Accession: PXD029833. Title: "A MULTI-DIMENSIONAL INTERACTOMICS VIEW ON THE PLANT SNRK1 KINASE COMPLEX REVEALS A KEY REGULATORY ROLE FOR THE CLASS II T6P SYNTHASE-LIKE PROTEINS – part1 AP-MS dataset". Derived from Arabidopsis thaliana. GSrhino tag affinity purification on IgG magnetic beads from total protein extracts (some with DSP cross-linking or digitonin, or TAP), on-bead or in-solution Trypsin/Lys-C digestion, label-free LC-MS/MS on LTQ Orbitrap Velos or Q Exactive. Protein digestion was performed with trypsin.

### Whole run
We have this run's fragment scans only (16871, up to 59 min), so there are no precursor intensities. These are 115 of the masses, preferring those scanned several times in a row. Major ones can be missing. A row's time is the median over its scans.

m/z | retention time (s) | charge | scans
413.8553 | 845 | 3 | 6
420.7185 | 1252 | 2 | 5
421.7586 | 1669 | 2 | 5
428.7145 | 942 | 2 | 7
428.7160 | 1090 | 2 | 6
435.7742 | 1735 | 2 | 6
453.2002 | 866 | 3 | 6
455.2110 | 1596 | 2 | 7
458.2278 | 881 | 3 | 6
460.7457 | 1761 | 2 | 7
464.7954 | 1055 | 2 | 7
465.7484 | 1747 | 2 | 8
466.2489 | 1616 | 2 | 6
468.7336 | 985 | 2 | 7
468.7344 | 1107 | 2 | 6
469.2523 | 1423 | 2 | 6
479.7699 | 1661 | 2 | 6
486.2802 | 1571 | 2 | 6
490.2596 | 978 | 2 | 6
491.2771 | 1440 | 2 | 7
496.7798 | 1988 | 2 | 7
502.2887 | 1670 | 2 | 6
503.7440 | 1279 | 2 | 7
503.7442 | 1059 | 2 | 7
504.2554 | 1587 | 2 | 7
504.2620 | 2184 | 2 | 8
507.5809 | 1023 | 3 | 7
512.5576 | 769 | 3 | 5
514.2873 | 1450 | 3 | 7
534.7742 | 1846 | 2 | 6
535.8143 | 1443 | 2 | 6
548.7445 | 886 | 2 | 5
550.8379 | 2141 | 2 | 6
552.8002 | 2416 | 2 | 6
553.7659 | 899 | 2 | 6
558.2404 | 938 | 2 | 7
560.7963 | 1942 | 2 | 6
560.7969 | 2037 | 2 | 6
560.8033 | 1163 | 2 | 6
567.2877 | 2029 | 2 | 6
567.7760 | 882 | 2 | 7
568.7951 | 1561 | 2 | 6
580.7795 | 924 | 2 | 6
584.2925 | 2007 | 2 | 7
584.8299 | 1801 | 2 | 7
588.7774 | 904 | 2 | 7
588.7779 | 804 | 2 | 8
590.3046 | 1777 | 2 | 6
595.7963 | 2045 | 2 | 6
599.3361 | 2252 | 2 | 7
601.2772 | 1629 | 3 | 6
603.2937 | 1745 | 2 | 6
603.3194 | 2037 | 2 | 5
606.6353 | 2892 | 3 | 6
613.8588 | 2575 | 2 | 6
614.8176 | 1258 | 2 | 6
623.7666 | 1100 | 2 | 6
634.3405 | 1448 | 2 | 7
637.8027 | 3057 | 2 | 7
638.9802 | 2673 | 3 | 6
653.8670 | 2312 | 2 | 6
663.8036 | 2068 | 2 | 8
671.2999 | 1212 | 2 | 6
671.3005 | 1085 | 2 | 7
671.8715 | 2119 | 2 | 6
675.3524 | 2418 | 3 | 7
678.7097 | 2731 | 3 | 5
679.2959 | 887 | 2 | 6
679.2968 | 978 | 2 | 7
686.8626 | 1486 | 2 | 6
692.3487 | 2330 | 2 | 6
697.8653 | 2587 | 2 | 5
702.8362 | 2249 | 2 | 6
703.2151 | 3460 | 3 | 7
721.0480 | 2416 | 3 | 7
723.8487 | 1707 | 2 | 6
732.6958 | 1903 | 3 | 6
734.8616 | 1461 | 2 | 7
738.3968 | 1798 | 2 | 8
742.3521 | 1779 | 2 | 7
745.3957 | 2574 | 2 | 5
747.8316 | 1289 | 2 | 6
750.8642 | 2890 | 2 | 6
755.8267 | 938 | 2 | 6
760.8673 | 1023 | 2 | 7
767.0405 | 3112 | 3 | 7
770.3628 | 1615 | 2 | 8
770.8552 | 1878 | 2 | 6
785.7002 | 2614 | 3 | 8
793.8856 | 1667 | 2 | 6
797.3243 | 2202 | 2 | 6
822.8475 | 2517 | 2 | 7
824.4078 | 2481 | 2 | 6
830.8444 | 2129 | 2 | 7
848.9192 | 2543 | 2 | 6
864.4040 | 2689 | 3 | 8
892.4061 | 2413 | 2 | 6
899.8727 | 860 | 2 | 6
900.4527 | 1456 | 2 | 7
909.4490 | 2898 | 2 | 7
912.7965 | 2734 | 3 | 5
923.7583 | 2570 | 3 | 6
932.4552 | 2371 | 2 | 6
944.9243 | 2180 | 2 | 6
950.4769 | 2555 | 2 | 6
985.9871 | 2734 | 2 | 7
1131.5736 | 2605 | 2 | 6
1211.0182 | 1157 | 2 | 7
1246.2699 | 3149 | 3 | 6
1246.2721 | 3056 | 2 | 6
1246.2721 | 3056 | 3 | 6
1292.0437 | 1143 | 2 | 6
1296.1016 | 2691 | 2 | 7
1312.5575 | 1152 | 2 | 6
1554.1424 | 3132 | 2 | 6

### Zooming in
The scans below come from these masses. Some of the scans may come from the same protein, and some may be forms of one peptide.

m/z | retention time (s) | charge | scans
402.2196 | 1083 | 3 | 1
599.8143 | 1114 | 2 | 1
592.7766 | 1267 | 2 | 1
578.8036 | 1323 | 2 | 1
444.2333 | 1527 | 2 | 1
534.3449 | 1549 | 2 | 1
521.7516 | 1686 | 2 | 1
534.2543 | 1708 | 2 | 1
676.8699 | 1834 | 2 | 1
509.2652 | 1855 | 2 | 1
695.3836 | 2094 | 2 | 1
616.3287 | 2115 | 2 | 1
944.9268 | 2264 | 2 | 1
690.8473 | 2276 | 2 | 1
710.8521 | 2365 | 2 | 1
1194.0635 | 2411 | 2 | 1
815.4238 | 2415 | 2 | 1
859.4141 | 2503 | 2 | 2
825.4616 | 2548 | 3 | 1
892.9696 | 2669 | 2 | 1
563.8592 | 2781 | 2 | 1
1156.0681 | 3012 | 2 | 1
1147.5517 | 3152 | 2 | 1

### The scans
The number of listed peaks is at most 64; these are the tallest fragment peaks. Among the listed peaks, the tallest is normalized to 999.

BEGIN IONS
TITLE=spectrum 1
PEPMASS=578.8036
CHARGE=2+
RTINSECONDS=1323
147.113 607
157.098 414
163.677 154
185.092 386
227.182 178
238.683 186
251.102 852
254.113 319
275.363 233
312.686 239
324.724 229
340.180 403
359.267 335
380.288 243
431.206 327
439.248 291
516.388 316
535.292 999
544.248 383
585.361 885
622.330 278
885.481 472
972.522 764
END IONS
Possible peptides: {"SPSYHPELVK": 0.99}
Source protein: Eukaryotic translation initiation factor isoform 4G-2 (EIF(ISO)4G2, O82233)
Annotated peaks:
147.11 y1
157.10 a2
185.09 b2
251.10 internal-SY
254.11 b3-18
359.27 y3
535.29 y9(2+)
585.36 y5
885.48 y7
972.52 y8

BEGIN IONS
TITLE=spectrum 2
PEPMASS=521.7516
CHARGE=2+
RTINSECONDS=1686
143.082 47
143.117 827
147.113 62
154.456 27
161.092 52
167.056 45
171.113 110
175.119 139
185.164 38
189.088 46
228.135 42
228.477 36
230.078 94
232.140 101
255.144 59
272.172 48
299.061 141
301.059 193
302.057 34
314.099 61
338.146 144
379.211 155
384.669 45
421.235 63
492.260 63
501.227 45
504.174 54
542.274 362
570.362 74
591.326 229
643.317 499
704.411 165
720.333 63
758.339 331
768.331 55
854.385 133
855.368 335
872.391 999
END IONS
Possible peptides: {"GINDTYFGR": 0.99}
Source protein: Eukaryotic translation initiation factor isoform 4G-2 (EIF(ISO)4G2, O82233)
Annotated peaks:
143.12 a2
171.11 b2
175.12 y1
228.14 internal-IN
230.08 internal-ND
232.14 y2
379.21 y3
501.23 b5
542.27 y4
643.32 y5
758.34 y6
854.39 y7-18
855.37 y7-17
872.39 y7

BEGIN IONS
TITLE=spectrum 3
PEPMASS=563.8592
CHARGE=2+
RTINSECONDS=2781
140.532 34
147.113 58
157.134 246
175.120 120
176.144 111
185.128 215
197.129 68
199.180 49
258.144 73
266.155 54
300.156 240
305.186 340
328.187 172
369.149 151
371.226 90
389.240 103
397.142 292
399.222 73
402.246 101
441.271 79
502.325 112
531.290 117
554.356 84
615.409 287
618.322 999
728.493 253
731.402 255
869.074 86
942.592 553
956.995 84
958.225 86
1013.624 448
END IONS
Possible peptides: {"IADVLLLLEK": 0.99}
Source protein: Pentatricopeptide repeat-containing protein At1g15480, mitochondrial (At1g15480, Q9XI21)
Annotated peaks:
147.11 y1
157.13 a2
185.13 b2
258.14 y2-18
300.16 b3
328.19 internal-DVL
371.23 y3-18
389.24 y3
399.22 b4
441.27 internal-DVLL
502.33 y4
615.41 y5
728.49 y6
942.59 y8
1013.62 y9

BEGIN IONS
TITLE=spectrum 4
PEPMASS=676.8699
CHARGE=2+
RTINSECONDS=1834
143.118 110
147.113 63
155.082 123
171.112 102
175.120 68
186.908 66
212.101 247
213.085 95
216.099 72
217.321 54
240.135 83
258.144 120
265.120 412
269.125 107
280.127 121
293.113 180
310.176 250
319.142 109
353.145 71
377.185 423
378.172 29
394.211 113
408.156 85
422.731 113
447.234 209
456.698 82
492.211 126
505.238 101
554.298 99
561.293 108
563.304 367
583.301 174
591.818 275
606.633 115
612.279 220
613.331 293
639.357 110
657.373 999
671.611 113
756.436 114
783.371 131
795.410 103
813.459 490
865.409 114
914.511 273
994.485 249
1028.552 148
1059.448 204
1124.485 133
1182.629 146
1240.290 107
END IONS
Possible peptides: {"GLGPNTGVPLHYK": 0.99}
Source protein: Peptidyl-prolyl cis-trans isomerase CYP40 (CYP40, Q9C566)
Annotated peaks:
143.12 a2
147.11 y1
155.08 internal-GP
171.11 b2
212.10 internal-PN
216.10 internal-NT
240.14 internal-TGV-18
258.14 internal-TGV
269.13 internal-GPN
310.18 y2
447.23 y3
554.30 y10-18(2+)
563.30 y10(2+)
583.30 y11-17(2+)
591.82 y11(2+)
639.36 y12-18(2+)
657.37 y5
756.44 y6
813.46 y7
914.51 y8
1028.55 y9
1182.63 y11

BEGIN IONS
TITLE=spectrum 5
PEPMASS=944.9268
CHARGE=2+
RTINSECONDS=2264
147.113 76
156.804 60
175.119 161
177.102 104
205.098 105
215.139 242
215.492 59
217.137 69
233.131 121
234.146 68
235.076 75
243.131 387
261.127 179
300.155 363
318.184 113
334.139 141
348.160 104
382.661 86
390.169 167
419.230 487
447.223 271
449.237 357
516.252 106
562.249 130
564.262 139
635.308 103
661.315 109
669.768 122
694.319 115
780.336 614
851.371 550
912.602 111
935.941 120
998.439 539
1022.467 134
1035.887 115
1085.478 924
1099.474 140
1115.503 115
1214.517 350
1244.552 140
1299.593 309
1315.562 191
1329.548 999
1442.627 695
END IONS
Possible peptides: {"LEGFLDESFASEDSQSK": 0.99}
Source protein: MA3 DOMAIN-CONTAINING TRANSLATION REGULATORY FACTOR 2 (MRF2, O80548)
Annotated peaks:
147.11 y1
177.10 internal-GF-28
205.10 internal-GF
215.14 a2
234.15 y2
243.13 b2
300.16 b3
318.18 internal-GFL
334.14 internal-EGF
419.23 a4
447.22 b4
449.24 y4
564.26 y5
780.34 y7
851.37 y8
998.44 y9
1085.48 y10
1214.52 y11
1329.55 y12
1442.63 y13

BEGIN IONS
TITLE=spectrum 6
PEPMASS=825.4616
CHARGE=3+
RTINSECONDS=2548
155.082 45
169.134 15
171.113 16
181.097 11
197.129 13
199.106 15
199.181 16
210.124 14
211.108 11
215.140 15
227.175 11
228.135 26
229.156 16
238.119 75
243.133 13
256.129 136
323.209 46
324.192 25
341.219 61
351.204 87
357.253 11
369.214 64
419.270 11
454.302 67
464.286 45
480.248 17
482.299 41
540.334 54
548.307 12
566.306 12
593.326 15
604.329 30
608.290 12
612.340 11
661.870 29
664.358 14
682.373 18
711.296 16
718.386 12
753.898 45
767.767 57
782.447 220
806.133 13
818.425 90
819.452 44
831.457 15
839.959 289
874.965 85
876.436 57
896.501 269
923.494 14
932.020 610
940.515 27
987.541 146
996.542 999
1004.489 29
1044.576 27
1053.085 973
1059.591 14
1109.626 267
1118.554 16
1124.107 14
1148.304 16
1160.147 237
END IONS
Possible peptides: no confident match

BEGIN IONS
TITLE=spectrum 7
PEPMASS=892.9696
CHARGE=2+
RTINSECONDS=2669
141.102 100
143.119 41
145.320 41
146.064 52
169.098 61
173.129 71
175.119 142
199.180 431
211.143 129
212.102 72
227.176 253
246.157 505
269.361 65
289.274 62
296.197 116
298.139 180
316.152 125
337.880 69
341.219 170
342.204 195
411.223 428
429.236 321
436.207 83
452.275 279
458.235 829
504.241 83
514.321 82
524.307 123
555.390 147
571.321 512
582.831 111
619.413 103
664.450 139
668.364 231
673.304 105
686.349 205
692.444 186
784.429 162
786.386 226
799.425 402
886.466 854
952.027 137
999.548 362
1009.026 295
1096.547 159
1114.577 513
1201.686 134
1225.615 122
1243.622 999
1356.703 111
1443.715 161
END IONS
Possible peptides: {"IIDSIEDLSLDIPDAR": 0.99}
Source protein: MA3 DOMAIN-CONTAINING TRANSLATION REGULATORY FACTOR 2 (MRF2, O80548)
Annotated peaks:
175.12 y1
199.18 a2
211.14 internal-IP
227.18 b2
246.16 y2
298.14 internal-IDS-18
316.15 internal-IDS
342.20 b3
411.22 b4-18
429.24 b4
458.24 y4
524.31 b5-18
571.32 y5
686.35 y6
786.39 b7
799.43 y7
886.47 y8
999.55 y9
1114.58 y10
1225.62 y11-18
1243.62 y11
1356.70 y12

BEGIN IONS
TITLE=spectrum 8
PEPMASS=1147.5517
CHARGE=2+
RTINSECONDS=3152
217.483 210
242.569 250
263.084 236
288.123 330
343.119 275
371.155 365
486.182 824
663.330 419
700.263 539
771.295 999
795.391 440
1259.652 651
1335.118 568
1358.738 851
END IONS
Possible peptides: {"[Gln->pyro-Glu]-QSTADMTAFVQNLLQQMQTR": 0.90}
Source protein: Heat shock factor-binding protein (HSBP, Q8GW48)
Annotated peaks:
371.16 b4
486.18 b5
663.33 y5
700.26 b7-18
771.30 b8-18
1259.65 y10

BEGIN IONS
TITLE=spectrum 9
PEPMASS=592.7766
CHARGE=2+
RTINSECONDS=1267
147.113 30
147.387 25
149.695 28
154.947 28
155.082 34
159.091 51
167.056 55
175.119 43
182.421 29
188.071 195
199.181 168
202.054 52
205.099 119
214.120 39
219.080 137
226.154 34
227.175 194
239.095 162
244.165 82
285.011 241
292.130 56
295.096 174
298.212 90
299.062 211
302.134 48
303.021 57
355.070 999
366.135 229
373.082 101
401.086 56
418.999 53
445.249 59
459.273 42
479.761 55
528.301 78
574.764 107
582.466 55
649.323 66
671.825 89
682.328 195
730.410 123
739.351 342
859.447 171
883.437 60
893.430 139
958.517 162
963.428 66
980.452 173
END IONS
Possible peptides: {"RPAAGNDGPGSW": 0.90}
Source protein: SWI/SNF complex component SNF12 homolog (At5g14170, Q9FMT4)
Annotated peaks:
159.09 imm. W
205.10 y1
292.13 y2
682.33 b7
739.35 b8
893.43 b10
963.43 b11-17
980.45 b11

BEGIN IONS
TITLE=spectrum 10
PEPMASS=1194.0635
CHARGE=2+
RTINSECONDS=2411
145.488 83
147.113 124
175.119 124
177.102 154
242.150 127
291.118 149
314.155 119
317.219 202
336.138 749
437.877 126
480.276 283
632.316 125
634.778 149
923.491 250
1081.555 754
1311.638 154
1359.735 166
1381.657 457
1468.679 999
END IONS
Possible peptides: {"GFMIQGGDISANDGTGGESIYGLK": 0.90}
Source protein: Peptidyl-prolyl cis-trans isomerase CYP40 (CYP40, Q9C566)
Annotated peaks:
147.11 y1
177.10 a2
242.15 internal-IQ
317.22 y3
336.14 b3
480.28 y4
923.49 y9
1081.56 y11
1381.66 y14
1468.68 y15

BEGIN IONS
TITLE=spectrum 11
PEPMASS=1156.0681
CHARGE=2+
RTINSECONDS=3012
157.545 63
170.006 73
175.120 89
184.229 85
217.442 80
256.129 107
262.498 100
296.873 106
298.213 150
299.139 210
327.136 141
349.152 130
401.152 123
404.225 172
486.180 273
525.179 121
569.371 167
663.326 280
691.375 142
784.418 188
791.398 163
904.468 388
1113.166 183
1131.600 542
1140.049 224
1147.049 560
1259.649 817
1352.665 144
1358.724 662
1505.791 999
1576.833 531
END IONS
Possible peptides: {"QSTADMTAFVQNLLQQMQTR": 0.99}
Source protein: Heat shock factor-binding protein (HSBP, Q8GW48)
Annotated peaks:
175.12 y1
299.14 b3-18
404.23 y3
486.18 b5-17
663.33 y5
904.47 y7
1131.60 y9
1147.05 precursor-18(2+)
1259.65 y10
1358.72 y11
1505.79 y12
1576.83 y13

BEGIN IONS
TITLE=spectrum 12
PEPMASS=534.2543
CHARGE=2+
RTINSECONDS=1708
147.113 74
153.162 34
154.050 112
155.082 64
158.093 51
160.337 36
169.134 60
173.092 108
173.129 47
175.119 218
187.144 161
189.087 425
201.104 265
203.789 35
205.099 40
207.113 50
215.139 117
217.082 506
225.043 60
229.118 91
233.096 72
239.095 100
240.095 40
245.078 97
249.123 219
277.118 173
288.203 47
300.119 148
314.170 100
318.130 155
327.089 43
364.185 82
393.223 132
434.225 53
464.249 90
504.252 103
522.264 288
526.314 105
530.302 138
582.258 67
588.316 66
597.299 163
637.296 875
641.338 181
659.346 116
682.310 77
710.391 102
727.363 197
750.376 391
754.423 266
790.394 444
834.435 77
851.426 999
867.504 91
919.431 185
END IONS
Possible peptides: {"SETLDEAFR": 0.99}
Source protein: S5 DRBM domain-containing protein (At1g64880, A0A178WD24)
Annotated peaks:
158.09 y1-17
175.12 y1
187.14 internal-TL-28
189.09 a2
215.14 internal-TL
217.08 b2
229.12 internal-LD
245.08 internal-DE
300.12 b3-18
318.13 b3
393.22 y3
504.25 y4-18
522.26 y4
637.30 y5
750.38 y6
851.43 y7

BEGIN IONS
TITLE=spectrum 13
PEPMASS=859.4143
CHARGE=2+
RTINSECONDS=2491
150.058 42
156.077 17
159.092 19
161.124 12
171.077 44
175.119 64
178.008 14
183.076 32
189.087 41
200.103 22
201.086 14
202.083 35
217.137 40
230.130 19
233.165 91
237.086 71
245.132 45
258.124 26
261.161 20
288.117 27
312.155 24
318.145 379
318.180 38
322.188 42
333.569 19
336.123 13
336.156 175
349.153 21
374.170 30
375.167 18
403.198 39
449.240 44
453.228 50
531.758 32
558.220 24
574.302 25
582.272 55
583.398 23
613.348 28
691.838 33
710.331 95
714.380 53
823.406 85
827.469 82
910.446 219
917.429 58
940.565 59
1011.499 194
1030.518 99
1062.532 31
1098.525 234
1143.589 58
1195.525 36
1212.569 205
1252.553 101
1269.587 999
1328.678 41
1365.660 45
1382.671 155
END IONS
Possible peptides: not identified

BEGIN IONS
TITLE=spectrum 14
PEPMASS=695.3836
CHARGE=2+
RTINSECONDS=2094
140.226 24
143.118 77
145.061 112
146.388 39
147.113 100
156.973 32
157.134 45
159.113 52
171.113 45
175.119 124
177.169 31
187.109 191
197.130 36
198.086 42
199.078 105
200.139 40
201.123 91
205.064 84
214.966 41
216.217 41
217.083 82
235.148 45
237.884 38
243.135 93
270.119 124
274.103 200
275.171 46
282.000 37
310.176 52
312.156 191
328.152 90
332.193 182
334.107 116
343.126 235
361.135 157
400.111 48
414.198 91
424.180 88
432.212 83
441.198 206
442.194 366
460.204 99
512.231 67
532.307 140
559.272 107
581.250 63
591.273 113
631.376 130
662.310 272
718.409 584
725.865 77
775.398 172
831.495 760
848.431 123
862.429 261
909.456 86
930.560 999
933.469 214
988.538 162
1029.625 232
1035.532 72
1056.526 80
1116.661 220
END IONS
Possible peptides: {"SGESVVLSVTVGGAK": 0.99}
Source protein: Histone deacetylase HDT2 (HDT2, Q56WH4)
Annotated peaks:
145.06 b2
147.11 y1
159.11 internal-SV-28
187.11 internal-SV
200.14 y2-18
201.12 y2-17
217.08 internal-ES
274.10 b3
275.17 y3
332.19 y4
343.13 b4-18
361.14 b4
432.21 a5
442.19 b5-18
460.20 b5
532.31 y6
559.27 b6
631.38 y7
718.41 y8
831.50 y9
930.56 y10
1029.63 y11
1116.66 y12

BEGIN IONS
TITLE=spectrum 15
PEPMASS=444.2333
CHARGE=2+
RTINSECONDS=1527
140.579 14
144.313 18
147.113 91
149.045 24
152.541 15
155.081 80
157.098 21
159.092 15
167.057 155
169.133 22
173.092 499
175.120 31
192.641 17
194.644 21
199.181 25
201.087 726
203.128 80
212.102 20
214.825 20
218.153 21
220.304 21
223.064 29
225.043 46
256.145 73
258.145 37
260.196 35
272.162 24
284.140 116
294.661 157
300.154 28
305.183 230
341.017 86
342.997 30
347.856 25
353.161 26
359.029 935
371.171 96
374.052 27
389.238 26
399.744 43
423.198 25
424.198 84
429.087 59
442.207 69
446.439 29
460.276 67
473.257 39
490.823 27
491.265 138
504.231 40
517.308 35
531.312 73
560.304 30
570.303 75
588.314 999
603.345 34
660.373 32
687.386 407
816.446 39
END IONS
Possible peptides: {"AEVPWSAK": 0.99}
Source protein: Eukaryotic translation initiation factor isoform 4G-2 (EIF(ISO)4G2, O82233)
Annotated peaks:
147.11 y1
159.09 imm. W
173.09 a2
201.09 b2
218.15 y2
256.15 internal-PW-28
272.16 a3
284.14 internal-PW
294.66 y5(2+)
300.15 b3
305.18 y3
353.16 internal-PWS-18
371.17 internal-PWS
442.21 internal-PWSA
473.26 y4-18
491.27 y4
570.30 y5-18
588.31 y5
687.39 y6

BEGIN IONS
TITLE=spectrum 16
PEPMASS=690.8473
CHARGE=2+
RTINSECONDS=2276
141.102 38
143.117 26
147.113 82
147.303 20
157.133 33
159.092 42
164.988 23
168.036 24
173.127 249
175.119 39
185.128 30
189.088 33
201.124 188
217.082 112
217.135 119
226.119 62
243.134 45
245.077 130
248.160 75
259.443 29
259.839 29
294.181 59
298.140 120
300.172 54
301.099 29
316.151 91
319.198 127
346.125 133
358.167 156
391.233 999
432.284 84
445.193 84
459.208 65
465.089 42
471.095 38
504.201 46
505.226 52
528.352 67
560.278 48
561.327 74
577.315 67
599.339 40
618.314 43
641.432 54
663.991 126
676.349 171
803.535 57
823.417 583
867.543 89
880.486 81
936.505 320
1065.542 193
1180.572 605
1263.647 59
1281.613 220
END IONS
Possible peptides: {"VTDELFDEIATK": 0.99}
Source protein: Cyclin-like protein (At1g70620, A0A1P8AML1)
Annotated peaks:
147.11 y1
157.13 internal-IA-28
173.13 a2
185.13 internal-IA
189.09 internal-TD-28
201.12 b2
217.08 internal-TD
243.13 internal-EL
245.08 internal-DE
248.16 y2
298.14 b3-18
316.15 b3
319.20 y3
346.13 internal-TDE
432.28 y4
445.19 b4
459.21 internal-TDEL
505.23 internal-DELF
561.33 y5
676.35 y6
823.42 y7
936.51 y8
1065.54 y9
1180.57 y10
1281.61 y11

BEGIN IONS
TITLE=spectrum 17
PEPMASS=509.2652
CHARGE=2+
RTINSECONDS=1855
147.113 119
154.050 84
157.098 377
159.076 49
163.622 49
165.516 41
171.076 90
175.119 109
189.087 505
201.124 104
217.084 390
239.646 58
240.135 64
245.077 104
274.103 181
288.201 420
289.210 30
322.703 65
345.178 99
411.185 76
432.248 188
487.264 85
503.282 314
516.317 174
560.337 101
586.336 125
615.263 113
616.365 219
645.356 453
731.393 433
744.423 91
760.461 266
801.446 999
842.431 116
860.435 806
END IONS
Possible peptides: {"SEGVELDLR": 0.99}
Source protein: Pentatricopeptide repeat-containing protein At1g15480, mitochondrial (At1g15480, Q9XI21)
Annotated peaks:
157.10 internal-GV
175.12 y1
189.09 a2
217.08 b2
274.10 b3
288.20 y2
516.32 y4
645.36 y5
744.42 y6
801.45 y7

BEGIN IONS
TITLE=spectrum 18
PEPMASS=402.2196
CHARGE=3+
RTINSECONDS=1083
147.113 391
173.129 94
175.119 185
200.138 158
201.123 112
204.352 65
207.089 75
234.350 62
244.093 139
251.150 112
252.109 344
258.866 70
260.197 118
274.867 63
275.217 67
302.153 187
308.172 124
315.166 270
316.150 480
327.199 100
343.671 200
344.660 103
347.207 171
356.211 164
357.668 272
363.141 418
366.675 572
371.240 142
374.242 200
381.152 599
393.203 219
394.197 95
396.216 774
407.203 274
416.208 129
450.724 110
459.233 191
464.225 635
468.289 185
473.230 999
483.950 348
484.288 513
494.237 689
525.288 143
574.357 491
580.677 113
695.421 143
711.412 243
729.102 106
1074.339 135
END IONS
Possible peptides: {"HNEIHTVNIK": 0.99}
Source protein: Coatomer subunit beta'-1 (At1g79990, Q9CAA0)
Annotated peaks:
147.11 y1
173.13 internal-TV-28
201.12 internal-TV
244.09 internal-NE
251.15 internal-IH
252.11 b2
260.20 y2
315.17 internal-TVN
316.15 b5(2+)
347.21 y6-18(2+)
356.21 y6(2+)
357.67 b6-18(2+)
363.14 b3-18
366.68 b6(2+)
374.24 y3
381.15 b3
396.22 precursor-18(3+)
407.20 b7-18(2+)
416.21 b7(2+)
464.23 b8-18(2+)
473.23 b8(2+)
494.24 b4
525.29 y9-18(2+)
574.36 y5
711.41 y6

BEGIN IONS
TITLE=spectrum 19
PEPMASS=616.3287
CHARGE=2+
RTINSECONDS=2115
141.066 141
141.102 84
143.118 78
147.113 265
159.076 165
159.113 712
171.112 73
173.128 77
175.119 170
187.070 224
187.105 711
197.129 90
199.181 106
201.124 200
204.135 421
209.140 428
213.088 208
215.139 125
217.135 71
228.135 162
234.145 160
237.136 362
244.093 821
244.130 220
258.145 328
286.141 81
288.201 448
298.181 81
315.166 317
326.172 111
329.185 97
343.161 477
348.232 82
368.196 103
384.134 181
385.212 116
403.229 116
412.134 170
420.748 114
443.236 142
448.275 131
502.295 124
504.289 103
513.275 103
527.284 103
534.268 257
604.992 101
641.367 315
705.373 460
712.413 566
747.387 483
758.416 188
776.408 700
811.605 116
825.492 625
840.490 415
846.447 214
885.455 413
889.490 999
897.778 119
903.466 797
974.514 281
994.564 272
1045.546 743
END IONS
Possible peptides: {"SVAAGVNVMDLR": 0.99}
Source protein: Chaperonin CPN60-like 2, mitochondrial (At3g13860, Q93ZM7)
Annotated peaks:
159.11 a2
175.12 y1
187.11 b2
228.14 internal-AGV
258.15 b3
288.20 y2
329.19 b4
368.20 b5-18
385.21 y3-18
403.23 y3
443.24 y8-18(2+)
534.27 y4
747.39 y6
846.45 y7
885.46 y8-18
903.47 y8
974.51 y9
1045.55 y10

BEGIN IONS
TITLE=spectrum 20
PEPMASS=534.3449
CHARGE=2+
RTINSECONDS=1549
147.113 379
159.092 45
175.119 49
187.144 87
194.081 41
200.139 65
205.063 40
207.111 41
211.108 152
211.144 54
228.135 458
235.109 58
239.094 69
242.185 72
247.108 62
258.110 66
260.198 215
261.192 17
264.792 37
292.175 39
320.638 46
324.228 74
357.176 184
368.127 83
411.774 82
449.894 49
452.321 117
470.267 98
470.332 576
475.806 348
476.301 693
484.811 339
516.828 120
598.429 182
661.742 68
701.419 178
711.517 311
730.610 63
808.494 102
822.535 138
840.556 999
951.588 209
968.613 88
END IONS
Possible peptides: {"VQEIKPIIK": 0.99}
Source protein: Leucine--tRNA ligase, cytoplasmic (At1g09620, F4I116)
Annotated peaks:
147.11 y1
200.14 a2
211.11 b2-17
211.14 internal-PI
228.14 b2
242.19 y2-18
258.11 internal-QE
260.20 y2
324.23 internal-PII
357.18 b3
411.77 y7-18(2+)
452.32 y4-18
470.27 b4
470.33 y4
475.81 y8-18(2+)
476.30 y8-17(2+)
484.81 y8(2+)
598.43 y5
711.52 y6
808.49 b7
840.56 y7
951.59 y8-17
968.61 y8

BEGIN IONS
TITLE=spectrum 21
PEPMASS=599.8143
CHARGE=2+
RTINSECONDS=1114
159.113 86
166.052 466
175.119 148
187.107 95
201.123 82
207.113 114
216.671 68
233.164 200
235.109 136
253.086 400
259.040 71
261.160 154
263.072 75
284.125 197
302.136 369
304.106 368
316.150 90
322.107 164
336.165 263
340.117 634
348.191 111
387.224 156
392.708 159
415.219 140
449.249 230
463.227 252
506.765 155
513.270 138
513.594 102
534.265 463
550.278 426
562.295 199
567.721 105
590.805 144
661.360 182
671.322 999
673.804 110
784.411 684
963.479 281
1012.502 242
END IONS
Possible peptides: {"SVDIINPNGNR": 0.98}
Source protein: hypothetical protein (AT9943_LOCUS22002, A0A7G2FM45)
Annotated peaks:
159.11 a2
175.12 y1
187.11 b2
284.13 b3-18
302.14 b3
336.17 y6(2+)
387.22 a4
392.71 y7(2+)
415.22 b4
449.25 y8(2+)
506.77 y9(2+)
590.81 precursor-18(2+)
671.32 y6
784.41 y7
1012.50 y9

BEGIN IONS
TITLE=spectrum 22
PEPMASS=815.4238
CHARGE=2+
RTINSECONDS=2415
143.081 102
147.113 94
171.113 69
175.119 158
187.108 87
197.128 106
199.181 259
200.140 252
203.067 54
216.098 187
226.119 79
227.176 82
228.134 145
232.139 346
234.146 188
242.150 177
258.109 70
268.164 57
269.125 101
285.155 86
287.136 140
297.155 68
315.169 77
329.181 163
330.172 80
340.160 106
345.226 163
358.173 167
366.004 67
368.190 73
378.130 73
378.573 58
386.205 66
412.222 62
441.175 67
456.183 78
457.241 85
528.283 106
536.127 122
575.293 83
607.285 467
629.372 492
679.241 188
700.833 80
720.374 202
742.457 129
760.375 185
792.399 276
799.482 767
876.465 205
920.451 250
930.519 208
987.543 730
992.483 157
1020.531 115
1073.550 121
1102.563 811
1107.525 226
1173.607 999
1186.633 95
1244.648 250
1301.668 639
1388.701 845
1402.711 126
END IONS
Possible peptides: {"AAVSGAADGMGLGNILGR": 0.99}
Source protein: Eukaryotic translation initiation factor isoform 4G-2 (EIF(ISO)4G2, O82233)
Annotated peaks:
143.08 b2
171.11 internal-AV
175.12 y1
187.11 internal-VS
199.18 internal-IL-28
200.14 internal-NI-28
216.10 internal-SGA
227.18 internal-IL
228.13 internal-NI
232.14 y2
242.15 b3
258.11 internal-AAD
285.16 internal-LGN
287.14 internal-SGAA
315.17 internal-AVSG
329.18 b4
345.23 y3
368.19 b5-18
386.21 b5
457.24 b6
528.28 b7
629.37 y6
742.46 y7
799.48 y8
930.52 y9
987.54 y10
1102.56 y11
1173.61 y12
1244.65 y13
1301.67 y14
1388.70 y15

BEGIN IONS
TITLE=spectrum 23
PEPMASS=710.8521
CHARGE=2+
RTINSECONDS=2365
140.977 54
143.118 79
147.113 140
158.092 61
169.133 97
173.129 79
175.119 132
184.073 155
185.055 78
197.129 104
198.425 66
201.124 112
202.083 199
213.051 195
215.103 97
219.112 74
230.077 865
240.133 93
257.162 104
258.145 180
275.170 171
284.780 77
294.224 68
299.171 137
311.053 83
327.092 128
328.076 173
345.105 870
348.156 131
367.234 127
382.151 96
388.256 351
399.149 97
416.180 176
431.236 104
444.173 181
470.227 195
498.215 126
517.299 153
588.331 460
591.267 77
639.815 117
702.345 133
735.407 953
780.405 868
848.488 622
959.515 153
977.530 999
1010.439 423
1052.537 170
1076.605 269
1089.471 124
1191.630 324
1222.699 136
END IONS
Possible peptides: {"NDDVELFAELQK": 0.99}
Source protein: Rhodanese-like/PpiC domain-containing protein 12, chloroplastic (At5g19370, Q93WI0) (or a close relative)
Annotated peaks:
147.11 y1
202.08 a2
213.05 b2-17
215.10 internal-DV
219.11 internal-FA
230.08 b2
257.16 y2-18
258.15 y2-17
275.17 y2
327.09 b3-18
328.08 b3-17
345.11 b3
348.16 internal-FAE
388.26 y3
416.18 a4
444.17 b4
517.30 y4
588.33 y5
702.35 precursor-17(2+)
735.41 y6
848.49 y7
959.52 y8-18
977.53 y8
1076.61 y9
1191.63 y10

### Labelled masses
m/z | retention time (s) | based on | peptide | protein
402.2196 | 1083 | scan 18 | HNEIHTVNIK | At1g79990
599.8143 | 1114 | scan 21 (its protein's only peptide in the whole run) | SVDIINPNGNR | hypothetical protein (A0A7G2FM45) (rests on one peptide)
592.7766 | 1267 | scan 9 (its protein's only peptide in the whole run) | RPAAGNDGPGSW | At5g14170 (rests on one peptide)
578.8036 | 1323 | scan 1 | SPSYHPELVK | EIF(ISO)4G2
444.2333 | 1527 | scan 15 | AEVPWSAK | EIF(ISO)4G2
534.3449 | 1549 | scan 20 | VQEIKPIIK | At1g09620
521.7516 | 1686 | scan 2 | GINDTYFGR | EIF(ISO)4G2
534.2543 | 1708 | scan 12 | SETLDEAFR | S5 DRBM domain-containing protein (A0A178WD24)
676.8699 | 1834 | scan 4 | GLGPNTGVPLHYK | CYP40
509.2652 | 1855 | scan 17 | SEGVELDLR | At1g15480
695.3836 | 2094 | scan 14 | SGESVVLSVTVGGAK | HDT2
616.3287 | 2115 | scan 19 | SVAAGVNVMDLR | At3g13860
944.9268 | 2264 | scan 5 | LEGFLDESFASEDSQSK | MRF2
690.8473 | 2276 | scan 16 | VTDELFDEIATK | Cyclin-like protein (A0A1P8AML1)
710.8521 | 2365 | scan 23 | NDDVELFAELQK | At5g19370 (or a close relative)
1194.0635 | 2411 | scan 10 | GFMIQGGDISANDGTGGESIYGLK | CYP40
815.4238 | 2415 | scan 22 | AAVSGAADGMGLGNILGR | EIF(ISO)4G2
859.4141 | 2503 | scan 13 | no label | -
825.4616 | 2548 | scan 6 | no label | -
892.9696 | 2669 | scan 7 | IIDSIEDLSLDIPDAR | MRF2
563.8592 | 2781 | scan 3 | IADVLLLLEK | At1g15480
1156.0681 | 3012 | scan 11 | QSTADMTAFVQNLLQQMQTR | HSBP
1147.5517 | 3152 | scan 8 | [Gln->pyro-Glu]-QSTADMTAFVQNLLQQMQTR | HSBP

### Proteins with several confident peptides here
- Scans 1, 2, 15 and 22: 4 peptides of Eukaryotic translation initiation factor isoform 4G-2 (EIF(ISO)4G2, O82233). These scans cover residues 157-164, 364-372, 442-459 and 612-621 of its 747 residues.
- Scans 3 and 17: 2 peptides of Pentatricopeptide repeat-containing protein At1g15480, mitochondrial (At1g15480, Q9XI21). These scans cover residues 280-289 and 324-332 of its 594 residues.
- Scans 4 and 10: 2 peptides of Peptidyl-prolyl cis-trans isomerase CYP40 (CYP40, Q9C566). These scans cover residues 45-57 and 67-90 of its 361 residues.
- Scans 5 and 7: 2 peptides of MA3 DOMAIN-CONTAINING TRANSLATION REGULATORY FACTOR 2 (MRF2, O80548). These scans cover residues 334-349 and 667-683 of its 693 residues.